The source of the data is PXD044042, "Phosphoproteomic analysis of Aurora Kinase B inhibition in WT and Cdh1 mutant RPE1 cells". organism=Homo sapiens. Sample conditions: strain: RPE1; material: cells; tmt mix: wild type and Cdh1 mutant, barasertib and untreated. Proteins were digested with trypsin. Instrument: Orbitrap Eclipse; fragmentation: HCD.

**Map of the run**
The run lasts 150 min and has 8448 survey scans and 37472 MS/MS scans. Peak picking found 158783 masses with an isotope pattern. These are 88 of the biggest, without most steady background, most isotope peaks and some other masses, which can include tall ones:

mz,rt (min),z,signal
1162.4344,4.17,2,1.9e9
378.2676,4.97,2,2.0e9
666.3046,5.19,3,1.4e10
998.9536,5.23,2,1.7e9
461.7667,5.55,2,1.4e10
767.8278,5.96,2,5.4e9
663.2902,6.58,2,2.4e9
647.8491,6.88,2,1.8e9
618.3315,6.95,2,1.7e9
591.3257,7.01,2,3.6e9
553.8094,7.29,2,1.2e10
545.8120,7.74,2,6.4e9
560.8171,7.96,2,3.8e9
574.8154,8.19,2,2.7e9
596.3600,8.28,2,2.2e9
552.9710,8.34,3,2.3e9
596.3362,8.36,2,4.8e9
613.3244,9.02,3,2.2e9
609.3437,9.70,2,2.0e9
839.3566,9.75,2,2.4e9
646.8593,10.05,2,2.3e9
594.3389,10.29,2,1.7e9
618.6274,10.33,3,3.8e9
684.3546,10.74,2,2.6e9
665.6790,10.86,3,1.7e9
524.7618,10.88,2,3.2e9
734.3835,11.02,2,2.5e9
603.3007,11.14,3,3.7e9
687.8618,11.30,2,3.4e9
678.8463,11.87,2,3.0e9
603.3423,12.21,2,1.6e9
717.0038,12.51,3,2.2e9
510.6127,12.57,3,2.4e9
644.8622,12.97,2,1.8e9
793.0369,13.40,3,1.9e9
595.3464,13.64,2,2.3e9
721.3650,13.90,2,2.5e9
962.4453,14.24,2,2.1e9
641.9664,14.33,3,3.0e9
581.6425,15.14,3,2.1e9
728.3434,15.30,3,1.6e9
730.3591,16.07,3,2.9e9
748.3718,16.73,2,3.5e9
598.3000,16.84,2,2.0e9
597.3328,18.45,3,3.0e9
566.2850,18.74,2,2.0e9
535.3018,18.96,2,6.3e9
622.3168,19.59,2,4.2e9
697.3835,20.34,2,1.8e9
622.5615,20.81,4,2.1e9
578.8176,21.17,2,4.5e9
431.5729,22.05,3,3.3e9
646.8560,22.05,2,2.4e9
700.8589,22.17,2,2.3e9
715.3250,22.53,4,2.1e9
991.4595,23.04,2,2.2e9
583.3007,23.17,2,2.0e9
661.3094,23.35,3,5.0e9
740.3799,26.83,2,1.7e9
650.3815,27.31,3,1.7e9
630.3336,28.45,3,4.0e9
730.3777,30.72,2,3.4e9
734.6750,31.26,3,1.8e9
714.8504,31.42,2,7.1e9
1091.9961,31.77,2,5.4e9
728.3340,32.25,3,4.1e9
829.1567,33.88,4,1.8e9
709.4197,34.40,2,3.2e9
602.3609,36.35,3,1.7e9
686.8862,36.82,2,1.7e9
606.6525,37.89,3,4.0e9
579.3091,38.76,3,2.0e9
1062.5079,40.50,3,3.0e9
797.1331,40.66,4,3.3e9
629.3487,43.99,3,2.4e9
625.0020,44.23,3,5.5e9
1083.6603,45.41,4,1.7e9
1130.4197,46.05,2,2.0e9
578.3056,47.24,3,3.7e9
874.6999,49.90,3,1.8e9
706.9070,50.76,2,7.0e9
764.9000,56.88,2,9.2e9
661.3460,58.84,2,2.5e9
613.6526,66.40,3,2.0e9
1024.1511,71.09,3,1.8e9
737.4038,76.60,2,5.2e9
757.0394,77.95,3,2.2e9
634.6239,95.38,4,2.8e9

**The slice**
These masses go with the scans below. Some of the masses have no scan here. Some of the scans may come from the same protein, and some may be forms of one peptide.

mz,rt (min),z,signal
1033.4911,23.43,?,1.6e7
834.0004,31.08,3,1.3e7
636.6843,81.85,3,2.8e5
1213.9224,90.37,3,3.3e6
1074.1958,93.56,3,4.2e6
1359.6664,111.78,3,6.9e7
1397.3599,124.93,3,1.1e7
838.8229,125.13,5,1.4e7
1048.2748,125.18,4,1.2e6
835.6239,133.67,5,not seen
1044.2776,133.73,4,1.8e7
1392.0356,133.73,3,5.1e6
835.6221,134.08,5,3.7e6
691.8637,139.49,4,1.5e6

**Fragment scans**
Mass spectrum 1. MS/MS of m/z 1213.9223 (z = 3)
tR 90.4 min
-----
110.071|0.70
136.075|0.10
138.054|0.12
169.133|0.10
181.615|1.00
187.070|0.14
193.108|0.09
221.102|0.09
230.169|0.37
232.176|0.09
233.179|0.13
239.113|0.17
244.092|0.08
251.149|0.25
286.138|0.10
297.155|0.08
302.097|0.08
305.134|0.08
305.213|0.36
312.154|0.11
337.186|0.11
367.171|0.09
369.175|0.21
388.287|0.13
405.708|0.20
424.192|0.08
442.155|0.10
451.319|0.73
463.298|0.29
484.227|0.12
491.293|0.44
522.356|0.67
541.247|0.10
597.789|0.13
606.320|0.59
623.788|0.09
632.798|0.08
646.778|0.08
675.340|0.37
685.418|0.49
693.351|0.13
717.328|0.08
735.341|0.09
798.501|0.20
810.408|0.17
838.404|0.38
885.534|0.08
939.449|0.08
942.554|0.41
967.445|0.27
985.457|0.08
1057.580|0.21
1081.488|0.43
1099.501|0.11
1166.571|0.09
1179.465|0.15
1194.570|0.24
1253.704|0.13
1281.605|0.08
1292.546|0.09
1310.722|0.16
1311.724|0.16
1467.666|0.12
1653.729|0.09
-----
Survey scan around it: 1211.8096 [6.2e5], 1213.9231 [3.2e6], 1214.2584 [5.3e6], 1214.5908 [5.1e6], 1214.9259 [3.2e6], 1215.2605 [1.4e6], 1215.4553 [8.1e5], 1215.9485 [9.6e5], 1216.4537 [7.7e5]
Best hit: [+304.2071]-WDS[+79.9663]YENLSADGEVLHTQGPVDGSLYAK[+304.2071], almost certain
Source protein: Tensin-3 (TNS3, Q68CZ2)
Fragment annotation: immonium H (110.071), immonium Y (136.075), internal AD (187.070), internal HT-18 (221.102), internal HT (239.113), internal EN (244.092), internal LH (251.149), internal GEV (286.138), internal DGE (302.097), whole tag (305.213), internal PVD (312.154), internal HTQ (367.171), internal GPVD (369.175), internal HTQG (424.192), y1 (451.319), a1 (463.298), b1 (491.293), y2 (522.356), b2 (606.320), b3-98 (675.340), y3 (685.418), y4 (798.501), b4-98 (838.404), y5 (885.534), y6 (942.554), b5-98 (967.445), y7 (1057.580), b6-98 (1081.488), b6 (1179.465), b7-98 (1194.570), y9 (1253.704), b8-98 (1281.605), b7 (1292.546), y10 (1310.722), y10 iso1 (1311.724), b10-98 (1467.666), b12-98 (1653.729)

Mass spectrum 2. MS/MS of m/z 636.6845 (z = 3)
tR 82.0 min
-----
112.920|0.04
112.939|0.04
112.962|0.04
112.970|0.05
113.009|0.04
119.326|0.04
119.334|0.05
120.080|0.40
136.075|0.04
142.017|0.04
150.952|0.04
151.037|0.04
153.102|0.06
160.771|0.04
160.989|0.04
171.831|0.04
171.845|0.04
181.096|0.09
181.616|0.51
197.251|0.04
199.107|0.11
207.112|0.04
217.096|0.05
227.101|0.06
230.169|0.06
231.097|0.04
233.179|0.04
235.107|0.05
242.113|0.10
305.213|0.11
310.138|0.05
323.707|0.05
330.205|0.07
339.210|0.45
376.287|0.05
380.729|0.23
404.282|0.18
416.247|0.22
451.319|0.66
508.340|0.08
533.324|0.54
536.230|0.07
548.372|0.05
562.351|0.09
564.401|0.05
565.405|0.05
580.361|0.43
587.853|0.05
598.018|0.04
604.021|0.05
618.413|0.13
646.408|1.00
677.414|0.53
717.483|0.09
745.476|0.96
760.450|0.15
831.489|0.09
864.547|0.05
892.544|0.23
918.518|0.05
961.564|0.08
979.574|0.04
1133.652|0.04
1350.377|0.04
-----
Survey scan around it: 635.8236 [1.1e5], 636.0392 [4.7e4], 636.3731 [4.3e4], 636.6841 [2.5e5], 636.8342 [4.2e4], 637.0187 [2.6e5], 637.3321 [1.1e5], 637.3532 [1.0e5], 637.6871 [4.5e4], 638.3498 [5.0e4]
Best hit: [+304.2071]-VELVFSAT[+79.9663]PEK[+304.2071], almost certain
Source protein: Tensin-3 (TNS3, Q68CZ2)
Fragment annotation: immonium F (120.080), internal PE-28 (199.107), internal FS-28 (207.112), internal FS-18 (217.096), internal PE (227.101), internal FS (235.107), whole tag (305.213), y3-18^2 (330.205), y3^2 (339.210), a1 (376.287), y4-98^2 (380.729), b1 (404.282), y5-98^2 (416.247), y1 (451.319), b2 (533.324), y2-18 (562.351), y2 (580.361), precursor-98^3 (604.021), a3 (618.413), b3 (646.408), y3 (677.414), a4 (717.483), b4 (745.476), y4-98 (760.450), y5-98 (831.489), a5 (864.547), b5 (892.544), y6-98 (918.518), b6-18 (961.564), b6 (979.574), b8-98 (1133.652)

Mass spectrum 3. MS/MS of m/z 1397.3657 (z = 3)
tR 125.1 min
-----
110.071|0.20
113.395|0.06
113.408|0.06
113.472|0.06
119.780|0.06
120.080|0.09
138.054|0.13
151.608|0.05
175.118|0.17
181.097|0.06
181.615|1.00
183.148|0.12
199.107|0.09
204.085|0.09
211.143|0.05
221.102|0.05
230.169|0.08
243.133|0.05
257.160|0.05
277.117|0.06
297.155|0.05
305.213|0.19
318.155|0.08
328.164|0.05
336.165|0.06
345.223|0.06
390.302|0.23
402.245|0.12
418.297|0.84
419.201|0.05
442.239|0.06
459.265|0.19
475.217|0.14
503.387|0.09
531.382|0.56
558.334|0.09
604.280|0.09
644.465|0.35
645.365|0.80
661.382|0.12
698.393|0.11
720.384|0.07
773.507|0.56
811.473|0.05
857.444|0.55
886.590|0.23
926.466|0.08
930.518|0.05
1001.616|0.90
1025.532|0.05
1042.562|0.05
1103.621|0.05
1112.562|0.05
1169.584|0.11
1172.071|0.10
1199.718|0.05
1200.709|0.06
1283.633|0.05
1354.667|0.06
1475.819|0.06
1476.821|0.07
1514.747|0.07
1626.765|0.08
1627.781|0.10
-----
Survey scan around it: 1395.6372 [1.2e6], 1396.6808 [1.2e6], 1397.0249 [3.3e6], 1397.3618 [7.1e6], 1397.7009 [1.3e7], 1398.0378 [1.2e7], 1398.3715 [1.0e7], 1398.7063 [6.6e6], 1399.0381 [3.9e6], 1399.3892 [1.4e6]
Best hit: [+304.2071]-LILELDPTFEPIPTHM[+15.9949]NALGSQANGSVS[+79.9663]PDSVGGGLR, almost certain
Source protein: Tensin-3 (TNS3, Q68CZ2)
Fragment annotation: immonium H (110.071), immonium F (120.080), y1 (175.118), internal PT-18 (181.097), internal PI-28 (183.148), internal PT (199.107), internal PI (211.143), internal LE (243.133), internal FE (277.117), whole tag (305.213), internal PTH-18 (318.155), internal PTH (336.165), y3 (345.223), a1 (390.302), y4 (402.245), b1 (418.297), y5-17 (442.239), y5 (459.265), internal PTFE (475.217), a2 (503.387), b2 (531.382), y6 (558.334), b3 (644.465), y7 (645.365), b4 (773.507), y9 (857.444), b5 (886.590), y10-98 (926.466), b6 (1001.616), y11-98 (1025.532), y12-98 (1112.562), y13-98 (1169.584), b8 (1199.718), y14-98 (1283.633), y15-98 (1354.667), b10 (1475.819), b10 iso1 (1476.821), y18-98 (1626.765), y18-98 iso1 (1627.781)

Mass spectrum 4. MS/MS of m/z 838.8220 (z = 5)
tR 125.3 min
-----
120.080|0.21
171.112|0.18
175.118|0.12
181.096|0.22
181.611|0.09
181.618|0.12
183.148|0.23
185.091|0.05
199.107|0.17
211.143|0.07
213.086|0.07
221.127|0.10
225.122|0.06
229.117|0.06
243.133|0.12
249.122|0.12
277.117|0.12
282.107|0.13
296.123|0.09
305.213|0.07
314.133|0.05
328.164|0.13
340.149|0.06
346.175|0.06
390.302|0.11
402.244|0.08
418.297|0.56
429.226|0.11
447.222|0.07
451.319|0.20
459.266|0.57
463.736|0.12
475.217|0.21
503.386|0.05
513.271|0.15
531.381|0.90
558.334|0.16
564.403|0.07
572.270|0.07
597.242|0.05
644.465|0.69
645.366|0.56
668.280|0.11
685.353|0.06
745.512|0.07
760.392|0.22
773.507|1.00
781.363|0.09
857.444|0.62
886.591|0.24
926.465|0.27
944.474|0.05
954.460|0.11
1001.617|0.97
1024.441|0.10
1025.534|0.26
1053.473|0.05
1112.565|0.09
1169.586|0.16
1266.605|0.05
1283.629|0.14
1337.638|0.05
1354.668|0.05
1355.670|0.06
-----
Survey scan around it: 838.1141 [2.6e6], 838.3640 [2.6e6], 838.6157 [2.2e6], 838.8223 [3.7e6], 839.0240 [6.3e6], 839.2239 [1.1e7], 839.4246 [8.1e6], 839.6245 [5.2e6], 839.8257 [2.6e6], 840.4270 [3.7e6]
The same neutral mass as scan 3, at another charge and at about the same time. The peaks in common include scan 3's b5, b6, y1, y4, y5, y6, y7 and y9.
Best hit: [+304.2071]-LILELDPTFEPIPTHM[+15.9949]NALGSQANGSVS[+79.9663]PDSVGGGLR, almost certain
Source protein: Tensin-3 (TNS3, Q68CZ2)
Fragment annotation: immonium F (120.080), internal LG (171.112), y1 (175.118), internal PT-18 (181.096), internal PI-28 (183.148), internal DP-28 (185.091), internal PT (199.107), internal PI (211.143), internal DP (213.086), internal TF-28 (221.127), internal LE-18 (225.122), internal LD (229.117), internal LE (243.133), internal TF (249.122), internal FE (277.117), internal DPT-18 (296.123), whole tag (305.213), internal DPT (314.133), internal PTF-18 (328.164), internal PTF (346.175), a1 (390.302), y4 (402.244), b1 (418.297), y9^2 (429.226), y5 (459.266), y10-98^2 (463.736), internal PTFE (475.217), a2 (503.386), y11-98^2 (513.271), b2 (531.381), y6 (558.334), internal PTFEP (572.270), internal PTHM[+15.9949]N (597.242), b3 (644.465), y7 (645.366), internal PTHM[+15.9949]NA (668.280), internal PTFEPI (685.353), a4 (745.512), y8 (760.392), b4 (773.507), y9 (857.444), b5 (886.591), y10-98 (926.465), b6 (1001.617), y10 (1024.441), y11-98 (1025.534), y12-98 (1112.565), y13-98 (1169.586), y14-98 (1283.629), y15-98 (1354.668), y15-98 iso1 (1355.670)

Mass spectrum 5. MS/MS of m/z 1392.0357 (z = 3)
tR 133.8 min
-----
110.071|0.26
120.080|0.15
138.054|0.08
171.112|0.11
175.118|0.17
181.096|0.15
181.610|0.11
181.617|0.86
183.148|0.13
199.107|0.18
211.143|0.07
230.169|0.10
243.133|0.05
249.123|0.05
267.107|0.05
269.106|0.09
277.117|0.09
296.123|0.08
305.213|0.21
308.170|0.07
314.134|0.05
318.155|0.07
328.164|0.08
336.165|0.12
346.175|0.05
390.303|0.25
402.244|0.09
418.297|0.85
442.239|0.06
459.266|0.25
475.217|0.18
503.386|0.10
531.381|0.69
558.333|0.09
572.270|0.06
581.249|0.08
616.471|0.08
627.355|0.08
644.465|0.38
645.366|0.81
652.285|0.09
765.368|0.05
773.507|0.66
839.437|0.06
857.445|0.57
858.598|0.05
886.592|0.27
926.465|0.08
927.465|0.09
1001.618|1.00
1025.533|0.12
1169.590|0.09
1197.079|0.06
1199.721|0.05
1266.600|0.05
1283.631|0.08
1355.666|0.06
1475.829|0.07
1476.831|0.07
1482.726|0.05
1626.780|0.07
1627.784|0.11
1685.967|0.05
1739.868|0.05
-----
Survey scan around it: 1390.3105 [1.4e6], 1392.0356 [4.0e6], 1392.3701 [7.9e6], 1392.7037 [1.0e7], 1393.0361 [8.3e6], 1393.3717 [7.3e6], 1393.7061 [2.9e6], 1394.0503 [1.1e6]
Against scan 4, this peptide measures about 15.99 Da lighter. Recurring here: that scan's b5, b6, y1, y4, y5, y6, y7 and y9.
Best hit: [+304.2071]-LILELDPTFEPIPTHMNALGSQANGSVS[+79.9663]PDSVGGGLR, almost certain
Source protein: Tensin-3 (TNS3, Q68CZ2)
Fragment annotation: immonium H (110.071), immonium F (120.080), internal LG (171.112), y1 (175.118), internal PT-18 (181.096), internal PI-28 (183.148), internal PT (199.107), internal PI (211.143), internal LE (243.133), internal TF (249.123), internal HM (269.106), internal FE (277.117), internal DPT-18 (296.123), whole tag (305.213), internal DPT (314.134), internal PTH-18 (318.155), internal PTF-18 (328.164), internal PTH (336.165), internal PTF (346.175), a1 (390.303), y4 (402.244), b1 (418.297), y5-17 (442.239), y5 (459.266), internal PTFE (475.217), a2 (503.386), b2 (531.381), y6 (558.333), internal PTFEP (572.270), internal PTHMN (581.249), a3 (616.471), y7-18 (627.355), b3 (644.465), y7 (645.366), internal PTHMNA (652.285), b4 (773.507), y9-18 (839.437), y9 (857.445), a5 (858.598), b5 (886.592), y10-98 (926.465), y10-98 iso1 (927.465), b6 (1001.618), y11-98 (1025.533), y13-98 (1169.590), b8 (1199.721), y14-98 (1283.631), b10 (1475.829), b10 iso1 (1476.831), y16-98 (1482.726), y18-98 (1626.780), y18-98 iso1 (1627.784), b12 (1685.967), y19-98 (1739.868)

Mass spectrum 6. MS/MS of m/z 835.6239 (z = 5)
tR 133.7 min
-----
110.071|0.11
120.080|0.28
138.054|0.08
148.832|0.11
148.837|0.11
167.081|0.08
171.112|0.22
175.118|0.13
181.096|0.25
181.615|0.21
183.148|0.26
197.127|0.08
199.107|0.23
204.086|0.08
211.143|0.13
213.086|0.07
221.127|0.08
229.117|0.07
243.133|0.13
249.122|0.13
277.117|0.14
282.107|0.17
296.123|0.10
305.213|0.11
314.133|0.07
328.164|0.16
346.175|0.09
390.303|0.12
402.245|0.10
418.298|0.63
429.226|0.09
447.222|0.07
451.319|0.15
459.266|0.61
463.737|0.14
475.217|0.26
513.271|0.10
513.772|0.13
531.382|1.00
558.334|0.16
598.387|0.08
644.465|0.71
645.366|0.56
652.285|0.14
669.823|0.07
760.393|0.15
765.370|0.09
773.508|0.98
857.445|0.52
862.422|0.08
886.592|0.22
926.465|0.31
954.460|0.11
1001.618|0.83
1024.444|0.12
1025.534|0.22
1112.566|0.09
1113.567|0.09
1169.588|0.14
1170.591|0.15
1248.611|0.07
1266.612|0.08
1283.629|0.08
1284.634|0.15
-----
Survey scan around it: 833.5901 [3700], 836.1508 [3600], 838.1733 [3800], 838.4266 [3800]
Same neutral mass as scan 5, in a different charge state and at about the same time. The peaks in common include scan 5's b5, b6, y1, y4, y5, y6, y7 and y9.
Best hit: [+304.2071]-LILELDPTFEPIPTHMNALGSQANGSVS[+79.9663]PDSVGGGLR, almost certain
Source protein: Tensin-3 (TNS3, Q68CZ2)
Fragment annotation: immonium H (110.071), immonium F (120.080), internal LG (171.112), y1 (175.118), internal PT-18 (181.096), internal PI-28 (183.148), internal PT (199.107), internal PI (211.143), internal DP (213.086), internal TF-28 (221.127), internal LD (229.117), internal LE (243.133), internal TF (249.122), internal FE (277.117), internal DPT-18 (296.123), whole tag (305.213), internal DPT (314.133), internal PTF-18 (328.164), internal PTF (346.175), a1 (390.303), y4 (402.245), b1 (418.298), y9^2 (429.226), y5 (459.266), y10-98^2 (463.737), internal PTFE (475.217), y11-98^2 (513.271), y11-98^2 iso1 (513.772), b2 (531.382), y6 (558.334), b3 (644.465), y7 (645.366), internal PTHMNA (652.285), y8 (760.393), b4 (773.508), y9 (857.445), b5 (886.592), y10-98 (926.465), b6 (1001.618), y10 (1024.444), y11-98 (1025.534), y12-98 (1112.566), y12-98 iso1 (1113.567), y13-98 (1169.588), y13-98 iso1 (1170.591), y14-98 (1283.629)

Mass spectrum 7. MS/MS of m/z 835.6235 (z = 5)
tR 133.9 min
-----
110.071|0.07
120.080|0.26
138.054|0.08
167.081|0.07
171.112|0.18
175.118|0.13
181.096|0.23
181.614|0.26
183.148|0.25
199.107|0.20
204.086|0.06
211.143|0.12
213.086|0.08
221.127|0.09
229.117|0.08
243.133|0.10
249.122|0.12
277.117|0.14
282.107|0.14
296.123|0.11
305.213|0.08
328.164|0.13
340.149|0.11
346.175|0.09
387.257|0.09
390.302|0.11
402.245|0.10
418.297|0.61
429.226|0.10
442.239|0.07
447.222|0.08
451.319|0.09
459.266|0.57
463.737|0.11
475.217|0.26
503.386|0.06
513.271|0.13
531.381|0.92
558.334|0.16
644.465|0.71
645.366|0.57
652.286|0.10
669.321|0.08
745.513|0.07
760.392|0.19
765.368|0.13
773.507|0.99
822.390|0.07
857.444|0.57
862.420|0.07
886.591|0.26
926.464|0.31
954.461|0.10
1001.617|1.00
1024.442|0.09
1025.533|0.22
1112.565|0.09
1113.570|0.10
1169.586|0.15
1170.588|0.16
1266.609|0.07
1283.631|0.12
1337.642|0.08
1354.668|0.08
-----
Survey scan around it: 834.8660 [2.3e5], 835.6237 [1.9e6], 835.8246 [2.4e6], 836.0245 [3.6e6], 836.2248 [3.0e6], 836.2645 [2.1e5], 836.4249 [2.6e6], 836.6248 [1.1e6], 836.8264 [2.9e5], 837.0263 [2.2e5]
The same precursor as scan 6 and at about the same time. Shared peaks include that scan's y4, y5, y6, y7, y8, y9, y9^2 and y10.
Best hit: [+304.2071]-LILELDPTFEPIPTHMNALGSQANGSVS[+79.9663]PDSVGGGLR, almost certain
Source protein: Tensin-3 (TNS3, Q68CZ2)
Fragment annotation: immonium H (110.071), immonium F (120.080), internal LG (171.112), y1 (175.118), internal PT-18 (181.096), internal PI-28 (183.148), internal PT (199.107), internal PI (211.143), internal DP (213.086), internal TF-28 (221.127), internal LD (229.117), internal LE (243.133), internal TF (249.122), internal FE (277.117), whole tag (305.213), internal PTF-18 (328.164), internal PTF (346.175), a1 (390.302), y4 (402.245), b1 (418.297), y9^2 (429.226), y5-17 (442.239), y5 (459.266), y10-98^2 (463.737), internal PTFE (475.217), a2 (503.386), y11-98^2 (513.271), b2 (531.381), y6 (558.334), b3 (644.465), y7 (645.366), internal PTHMNA (652.286), a4 (745.513), y8 (760.392), b4 (773.507), y9 (857.444), b5 (886.591), y10-98 (926.464), b6 (1001.617), y10 (1024.442), y11-98 (1025.533), y12-98 (1112.565), y12-98 iso1 (1113.570), y13-98 (1169.586), y13-98 iso1 (1170.588), y14-98 (1283.631), y15-98 (1354.668)

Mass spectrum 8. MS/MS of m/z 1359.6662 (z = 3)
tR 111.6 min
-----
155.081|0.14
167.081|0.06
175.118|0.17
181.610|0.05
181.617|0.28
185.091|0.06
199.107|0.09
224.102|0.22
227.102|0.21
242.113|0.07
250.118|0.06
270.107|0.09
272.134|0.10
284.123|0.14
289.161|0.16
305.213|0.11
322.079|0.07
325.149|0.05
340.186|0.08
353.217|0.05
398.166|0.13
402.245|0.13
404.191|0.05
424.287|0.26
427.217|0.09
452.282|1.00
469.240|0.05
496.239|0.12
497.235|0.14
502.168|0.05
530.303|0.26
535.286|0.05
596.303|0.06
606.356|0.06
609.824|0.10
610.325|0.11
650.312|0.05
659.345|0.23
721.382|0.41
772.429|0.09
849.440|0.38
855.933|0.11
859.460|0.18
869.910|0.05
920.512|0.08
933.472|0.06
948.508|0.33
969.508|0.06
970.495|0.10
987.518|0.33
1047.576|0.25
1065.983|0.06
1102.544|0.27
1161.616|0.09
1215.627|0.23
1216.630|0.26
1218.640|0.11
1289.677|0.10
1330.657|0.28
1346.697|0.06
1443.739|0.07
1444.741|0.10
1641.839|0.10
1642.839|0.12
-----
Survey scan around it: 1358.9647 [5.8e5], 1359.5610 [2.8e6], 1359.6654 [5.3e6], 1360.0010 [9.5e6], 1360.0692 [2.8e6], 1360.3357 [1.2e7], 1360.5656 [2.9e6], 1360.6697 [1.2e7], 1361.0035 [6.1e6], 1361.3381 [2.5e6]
Best hit: [+304.2071]-FPGDQVVNGAGPELSTGPSPGS[+79.9663]PTLDIDQSIEQLNR, more likely than not; or [+304.2071]-FPGDQVVNGAGPELSTGPS[+79.9663]PGSPTLDIDQSIEQLNR, less likely; or [+304.2071]-FPGDQVVNGAGPELS[+79.9663]TGPSPGSPTLDIDQSIEQLNR, less likely
Source protein: Tensin-3 (TNS3, Q68CZ2)
Fragment annotation (best match): internal PG (155.081), internal PS-18 (167.081), y1 (175.118), internal PS (185.091), internal PT (199.107), internal GPS-18 (224.102), internal PE (227.102), internal GPS (242.113), internal PGD (270.107), y2-17 (272.134), internal GPE (284.123), y2 (289.161), whole tag (305.213), internal PGS[+79.9663] (322.079), internal PEL (340.186), internal PGDQ (398.166), y3 (402.245), a1 (424.287), internal PELS (427.217), b1 (452.282), internal PGDQV (497.235), y4 (530.303), internal PGDQVV (596.303), b3 (606.356), y5 (659.345), b4 (721.382), y6 (772.429), b5 (849.440), y15-98^2 (855.933), y7 (859.460), a6 (920.512), b6 (948.508), y8-18 (969.508), y8-17 (970.495), y8 (987.518), b7 (1047.576), y9 (1102.544), b8 (1161.616), y10 (1215.627), y10 iso1 (1216.630), b9 (1218.640), b10 (1289.677), y11 (1330.657), b11 (1346.697), b12 (1443.739), b12 iso1 (1444.741), y14 (1641.839), y14 iso1 (1642.839)

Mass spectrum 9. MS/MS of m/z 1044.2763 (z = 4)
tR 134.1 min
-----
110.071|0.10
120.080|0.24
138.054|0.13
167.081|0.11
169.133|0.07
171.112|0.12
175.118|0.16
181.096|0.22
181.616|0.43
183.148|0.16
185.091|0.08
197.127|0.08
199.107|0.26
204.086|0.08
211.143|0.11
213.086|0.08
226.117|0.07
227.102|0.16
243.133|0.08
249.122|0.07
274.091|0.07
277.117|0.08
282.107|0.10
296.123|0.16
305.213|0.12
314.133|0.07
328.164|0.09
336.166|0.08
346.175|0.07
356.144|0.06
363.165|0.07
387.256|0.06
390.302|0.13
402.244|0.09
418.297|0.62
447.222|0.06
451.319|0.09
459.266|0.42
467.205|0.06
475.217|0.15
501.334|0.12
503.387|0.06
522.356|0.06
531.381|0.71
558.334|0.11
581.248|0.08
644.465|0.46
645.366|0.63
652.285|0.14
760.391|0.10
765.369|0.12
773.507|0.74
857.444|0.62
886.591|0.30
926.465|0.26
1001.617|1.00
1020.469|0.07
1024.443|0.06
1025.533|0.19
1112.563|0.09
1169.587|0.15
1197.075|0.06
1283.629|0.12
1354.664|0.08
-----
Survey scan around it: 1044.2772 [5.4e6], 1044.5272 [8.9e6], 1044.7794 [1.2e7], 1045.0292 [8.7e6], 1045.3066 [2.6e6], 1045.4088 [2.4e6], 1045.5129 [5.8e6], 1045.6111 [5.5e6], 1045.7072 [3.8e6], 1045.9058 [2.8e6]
Same neutral mass as scan 7, at another charge and at about the same time. Shared peaks include that scan's y1, y4, y5, y6, y7, y8, y9 and y10.
Best hit: [+304.2071]-LILELDPTFEPIPTHMNALGSQANGSVS[+79.9663]PDSVGGGLR, almost certain
Source protein: Tensin-3 (TNS3, Q68CZ2)
Fragment annotation: immonium H (110.071), immonium F (120.080), internal LG (171.112), y1 (175.118), internal PT-18 (181.096), internal PI-28 (183.148), internal DP-28 (185.091), internal PT (199.107), internal PI (211.143), internal DP (213.086), internal EP (227.102), internal LE (243.133), internal TF (249.122), internal FE (277.117), internal DPT-18 (296.123), whole tag (305.213), internal DPT (314.133), internal PTF-18 (328.164), internal PTH (336.166), internal PTF (346.175), a1 (390.302), y4 (402.244), b1 (418.297), y5 (459.266), internal PTHM (467.205), internal PTFE (475.217), a2 (503.387), b2 (531.381), y6 (558.334), internal PTHMN (581.248), b3 (644.465), y7 (645.366), internal PTHMNA (652.285), y8 (760.391), b4 (773.507), y9 (857.444), b5 (886.591), y10-98 (926.465), b6 (1001.617), y10 (1024.443), y11-98 (1025.533), y12-98 (1112.563), y13-98 (1169.587), y14-98 (1283.629), y15-98 (1354.664)

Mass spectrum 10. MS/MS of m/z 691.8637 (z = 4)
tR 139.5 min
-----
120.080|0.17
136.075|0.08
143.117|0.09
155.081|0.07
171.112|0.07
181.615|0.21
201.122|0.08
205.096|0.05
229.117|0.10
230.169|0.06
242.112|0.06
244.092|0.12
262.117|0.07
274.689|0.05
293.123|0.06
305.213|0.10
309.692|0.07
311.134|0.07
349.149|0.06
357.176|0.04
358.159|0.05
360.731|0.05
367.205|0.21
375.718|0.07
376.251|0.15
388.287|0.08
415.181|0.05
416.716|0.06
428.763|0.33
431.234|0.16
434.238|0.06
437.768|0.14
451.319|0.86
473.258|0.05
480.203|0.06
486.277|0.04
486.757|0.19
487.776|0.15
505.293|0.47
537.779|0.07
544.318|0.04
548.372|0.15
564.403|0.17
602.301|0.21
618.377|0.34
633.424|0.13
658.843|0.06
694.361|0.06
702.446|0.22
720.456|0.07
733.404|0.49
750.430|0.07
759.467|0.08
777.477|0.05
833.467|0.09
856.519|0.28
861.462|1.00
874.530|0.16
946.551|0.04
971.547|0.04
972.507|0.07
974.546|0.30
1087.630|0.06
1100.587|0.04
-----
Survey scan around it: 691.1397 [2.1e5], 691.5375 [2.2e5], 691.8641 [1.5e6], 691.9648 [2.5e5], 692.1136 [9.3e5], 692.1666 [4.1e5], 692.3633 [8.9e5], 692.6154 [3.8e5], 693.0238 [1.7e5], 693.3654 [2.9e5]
Best hit: [+304.2071]-AELDQLLSGFGLEDPGSS[+79.9663]LK[+304.2071], highly likely; or [+304.2071]-AELDQLLSGFGLEDPGS[+79.9663]SLK[+304.2071], less likely
Source protein: Tensin-3 (TNS3, Q68CZ2)
Fragment annotation (best match): immonium F (120.080), internal GL-28 (143.117), internal PG (155.081), internal GL (171.112), internal LS (201.122), internal GF (205.096), internal LD (229.117), internal PGS (242.112), internal DQ (244.092), internal GFG (262.117), whole tag (305.213), internal SGFG (349.149), internal LDQ (357.176), internal ELD (358.159), y4-98^2 (360.731), b1 (376.251), internal GLED (415.181), y6-98^2 (437.768), y1 (451.319), y6^2 (486.757), b2 (505.293), y2 (564.403), b3 (618.377), y3-98 (633.424), y4-98 (720.456), b4 (733.404), y5-98 (777.477), a5 (833.467), b5 (861.462), y6-98 (874.530), a6 (946.551), y6 (972.507), b6 (974.546), b7 (1087.630)

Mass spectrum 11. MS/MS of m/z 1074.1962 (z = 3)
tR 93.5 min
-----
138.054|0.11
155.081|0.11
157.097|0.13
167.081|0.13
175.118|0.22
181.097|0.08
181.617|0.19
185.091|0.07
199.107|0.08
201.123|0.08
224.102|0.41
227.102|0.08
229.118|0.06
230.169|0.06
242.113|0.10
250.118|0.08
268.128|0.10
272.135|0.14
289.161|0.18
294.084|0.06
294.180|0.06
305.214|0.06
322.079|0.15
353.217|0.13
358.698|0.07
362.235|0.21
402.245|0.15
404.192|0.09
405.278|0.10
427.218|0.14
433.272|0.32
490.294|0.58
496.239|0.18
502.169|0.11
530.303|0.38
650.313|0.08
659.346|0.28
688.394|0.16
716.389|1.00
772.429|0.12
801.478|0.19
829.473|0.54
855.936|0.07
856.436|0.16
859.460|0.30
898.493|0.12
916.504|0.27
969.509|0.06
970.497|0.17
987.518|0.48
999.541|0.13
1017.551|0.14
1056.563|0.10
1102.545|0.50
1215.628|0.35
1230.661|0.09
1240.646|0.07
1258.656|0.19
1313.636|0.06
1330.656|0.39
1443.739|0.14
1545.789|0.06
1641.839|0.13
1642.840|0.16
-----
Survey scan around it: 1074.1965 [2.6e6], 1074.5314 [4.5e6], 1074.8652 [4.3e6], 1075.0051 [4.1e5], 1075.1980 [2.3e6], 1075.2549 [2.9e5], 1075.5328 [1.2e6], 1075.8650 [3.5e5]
Best hit: [+304.2071]-GAGPELSTGPSPGS[+79.9663]PTLDIDQSIEQLNR, highly likely
Source protein: Tensin-3 (TNS3, Q68CZ2)
Fragment annotation: internal GP (155.081), internal PS-28 (157.097), internal PS-18 (167.081), y1 (175.118), internal PT-18 (181.097), internal PS (185.091), internal PT (199.107), internal LS (201.123), internal GPS-18 (224.102), internal PE (227.102), internal LD (229.118), internal GPS (242.113), y2-17 (272.135), y2 (289.161), whole tag (305.214), internal PGS[+79.9663] (322.079), b1 (362.235), y3 (402.245), a2 (405.278), internal PELS (427.218), b2 (433.272), b3 (490.294), y4 (530.303), y5 (659.346), a5 (688.394), b5 (716.389), y6 (772.429), a6 (801.478), b6 (829.473), y15-98^2 (855.936), y7 (859.460), b7-18 (898.493), b7 (916.504), y8-18 (969.509), y8-17 (970.497), y8 (987.518), b8-18 (999.541), b8 (1017.551), b9-18 (1056.563), y9 (1102.545), y10 (1215.628), a11 (1230.661), b11-18 (1240.646), b11 (1258.656), y11-17 (1313.636), y11 (1330.656), y12 (1443.739), y14 (1641.839), y14 iso1 (1642.840)

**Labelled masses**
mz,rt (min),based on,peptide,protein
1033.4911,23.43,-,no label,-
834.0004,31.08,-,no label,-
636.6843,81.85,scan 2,[+304.2071]-VELVFSAT[+79.9663]PEK[+304.2071],TNS3
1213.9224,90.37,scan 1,[+304.2071]-WDS[+79.9663]YENLSADGEVLHTQGPVDGSLYAK[+304.2071],TNS3
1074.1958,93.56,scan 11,[+304.2071]-GAGPELSTGPSPGS[+79.9663]PTLDIDQSIEQLNR,TNS3
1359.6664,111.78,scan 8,[+304.2071]-FPGDQVVNGAGPELSTGPSPGS[+79.9663]PTLDIDQSIEQLNR (site uncertain),TNS3
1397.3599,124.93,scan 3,[+304.2071]-LILELDPTFEPIPTHM[+15.9949]NALGSQANGSVS[+79.9663]PDSVGGGLR,TNS3
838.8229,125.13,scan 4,[+304.2071]-LILELDPTFEPIPTHM[+15.9949]NALGSQANGSVS[+79.9663]PDSVGGGLR,TNS3
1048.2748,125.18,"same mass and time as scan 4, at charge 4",[+304.2071]-LILELDPTFEPIPTHM[+15.9949]NALGSQANGSVS[+79.9663]PDSVGGGLR,TNS3
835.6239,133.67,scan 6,[+304.2071]-LILELDPTFEPIPTHMNALGSQANGSVS[+79.9663]PDSVGGGLR,TNS3
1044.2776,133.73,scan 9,[+304.2071]-LILELDPTFEPIPTHMNALGSQANGSVS[+79.9663]PDSVGGGLR,TNS3
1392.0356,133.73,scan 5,[+304.2071]-LILELDPTFEPIPTHMNALGSQANGSVS[+79.9663]PDSVGGGLR,TNS3
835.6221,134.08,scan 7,[+304.2071]-LILELDPTFEPIPTHMNALGSQANGSVS[+79.9663]PDSVGGGLR,TNS3
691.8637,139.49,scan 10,[+304.2071]-AELDQLLSGFGLEDPGSS[+79.9663]LK[+304.2071] (site uncertain),TNS3

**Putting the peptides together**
- Scans 1, 2, 3, 4, 5, 6, 7, 8, 9, 10 and 11: 6 peptides of Tensin-3 (TNS3, Q68CZ2). These scans cover residues 294-304, 330-356, 423-442 and 669-741 of its 1445 residues.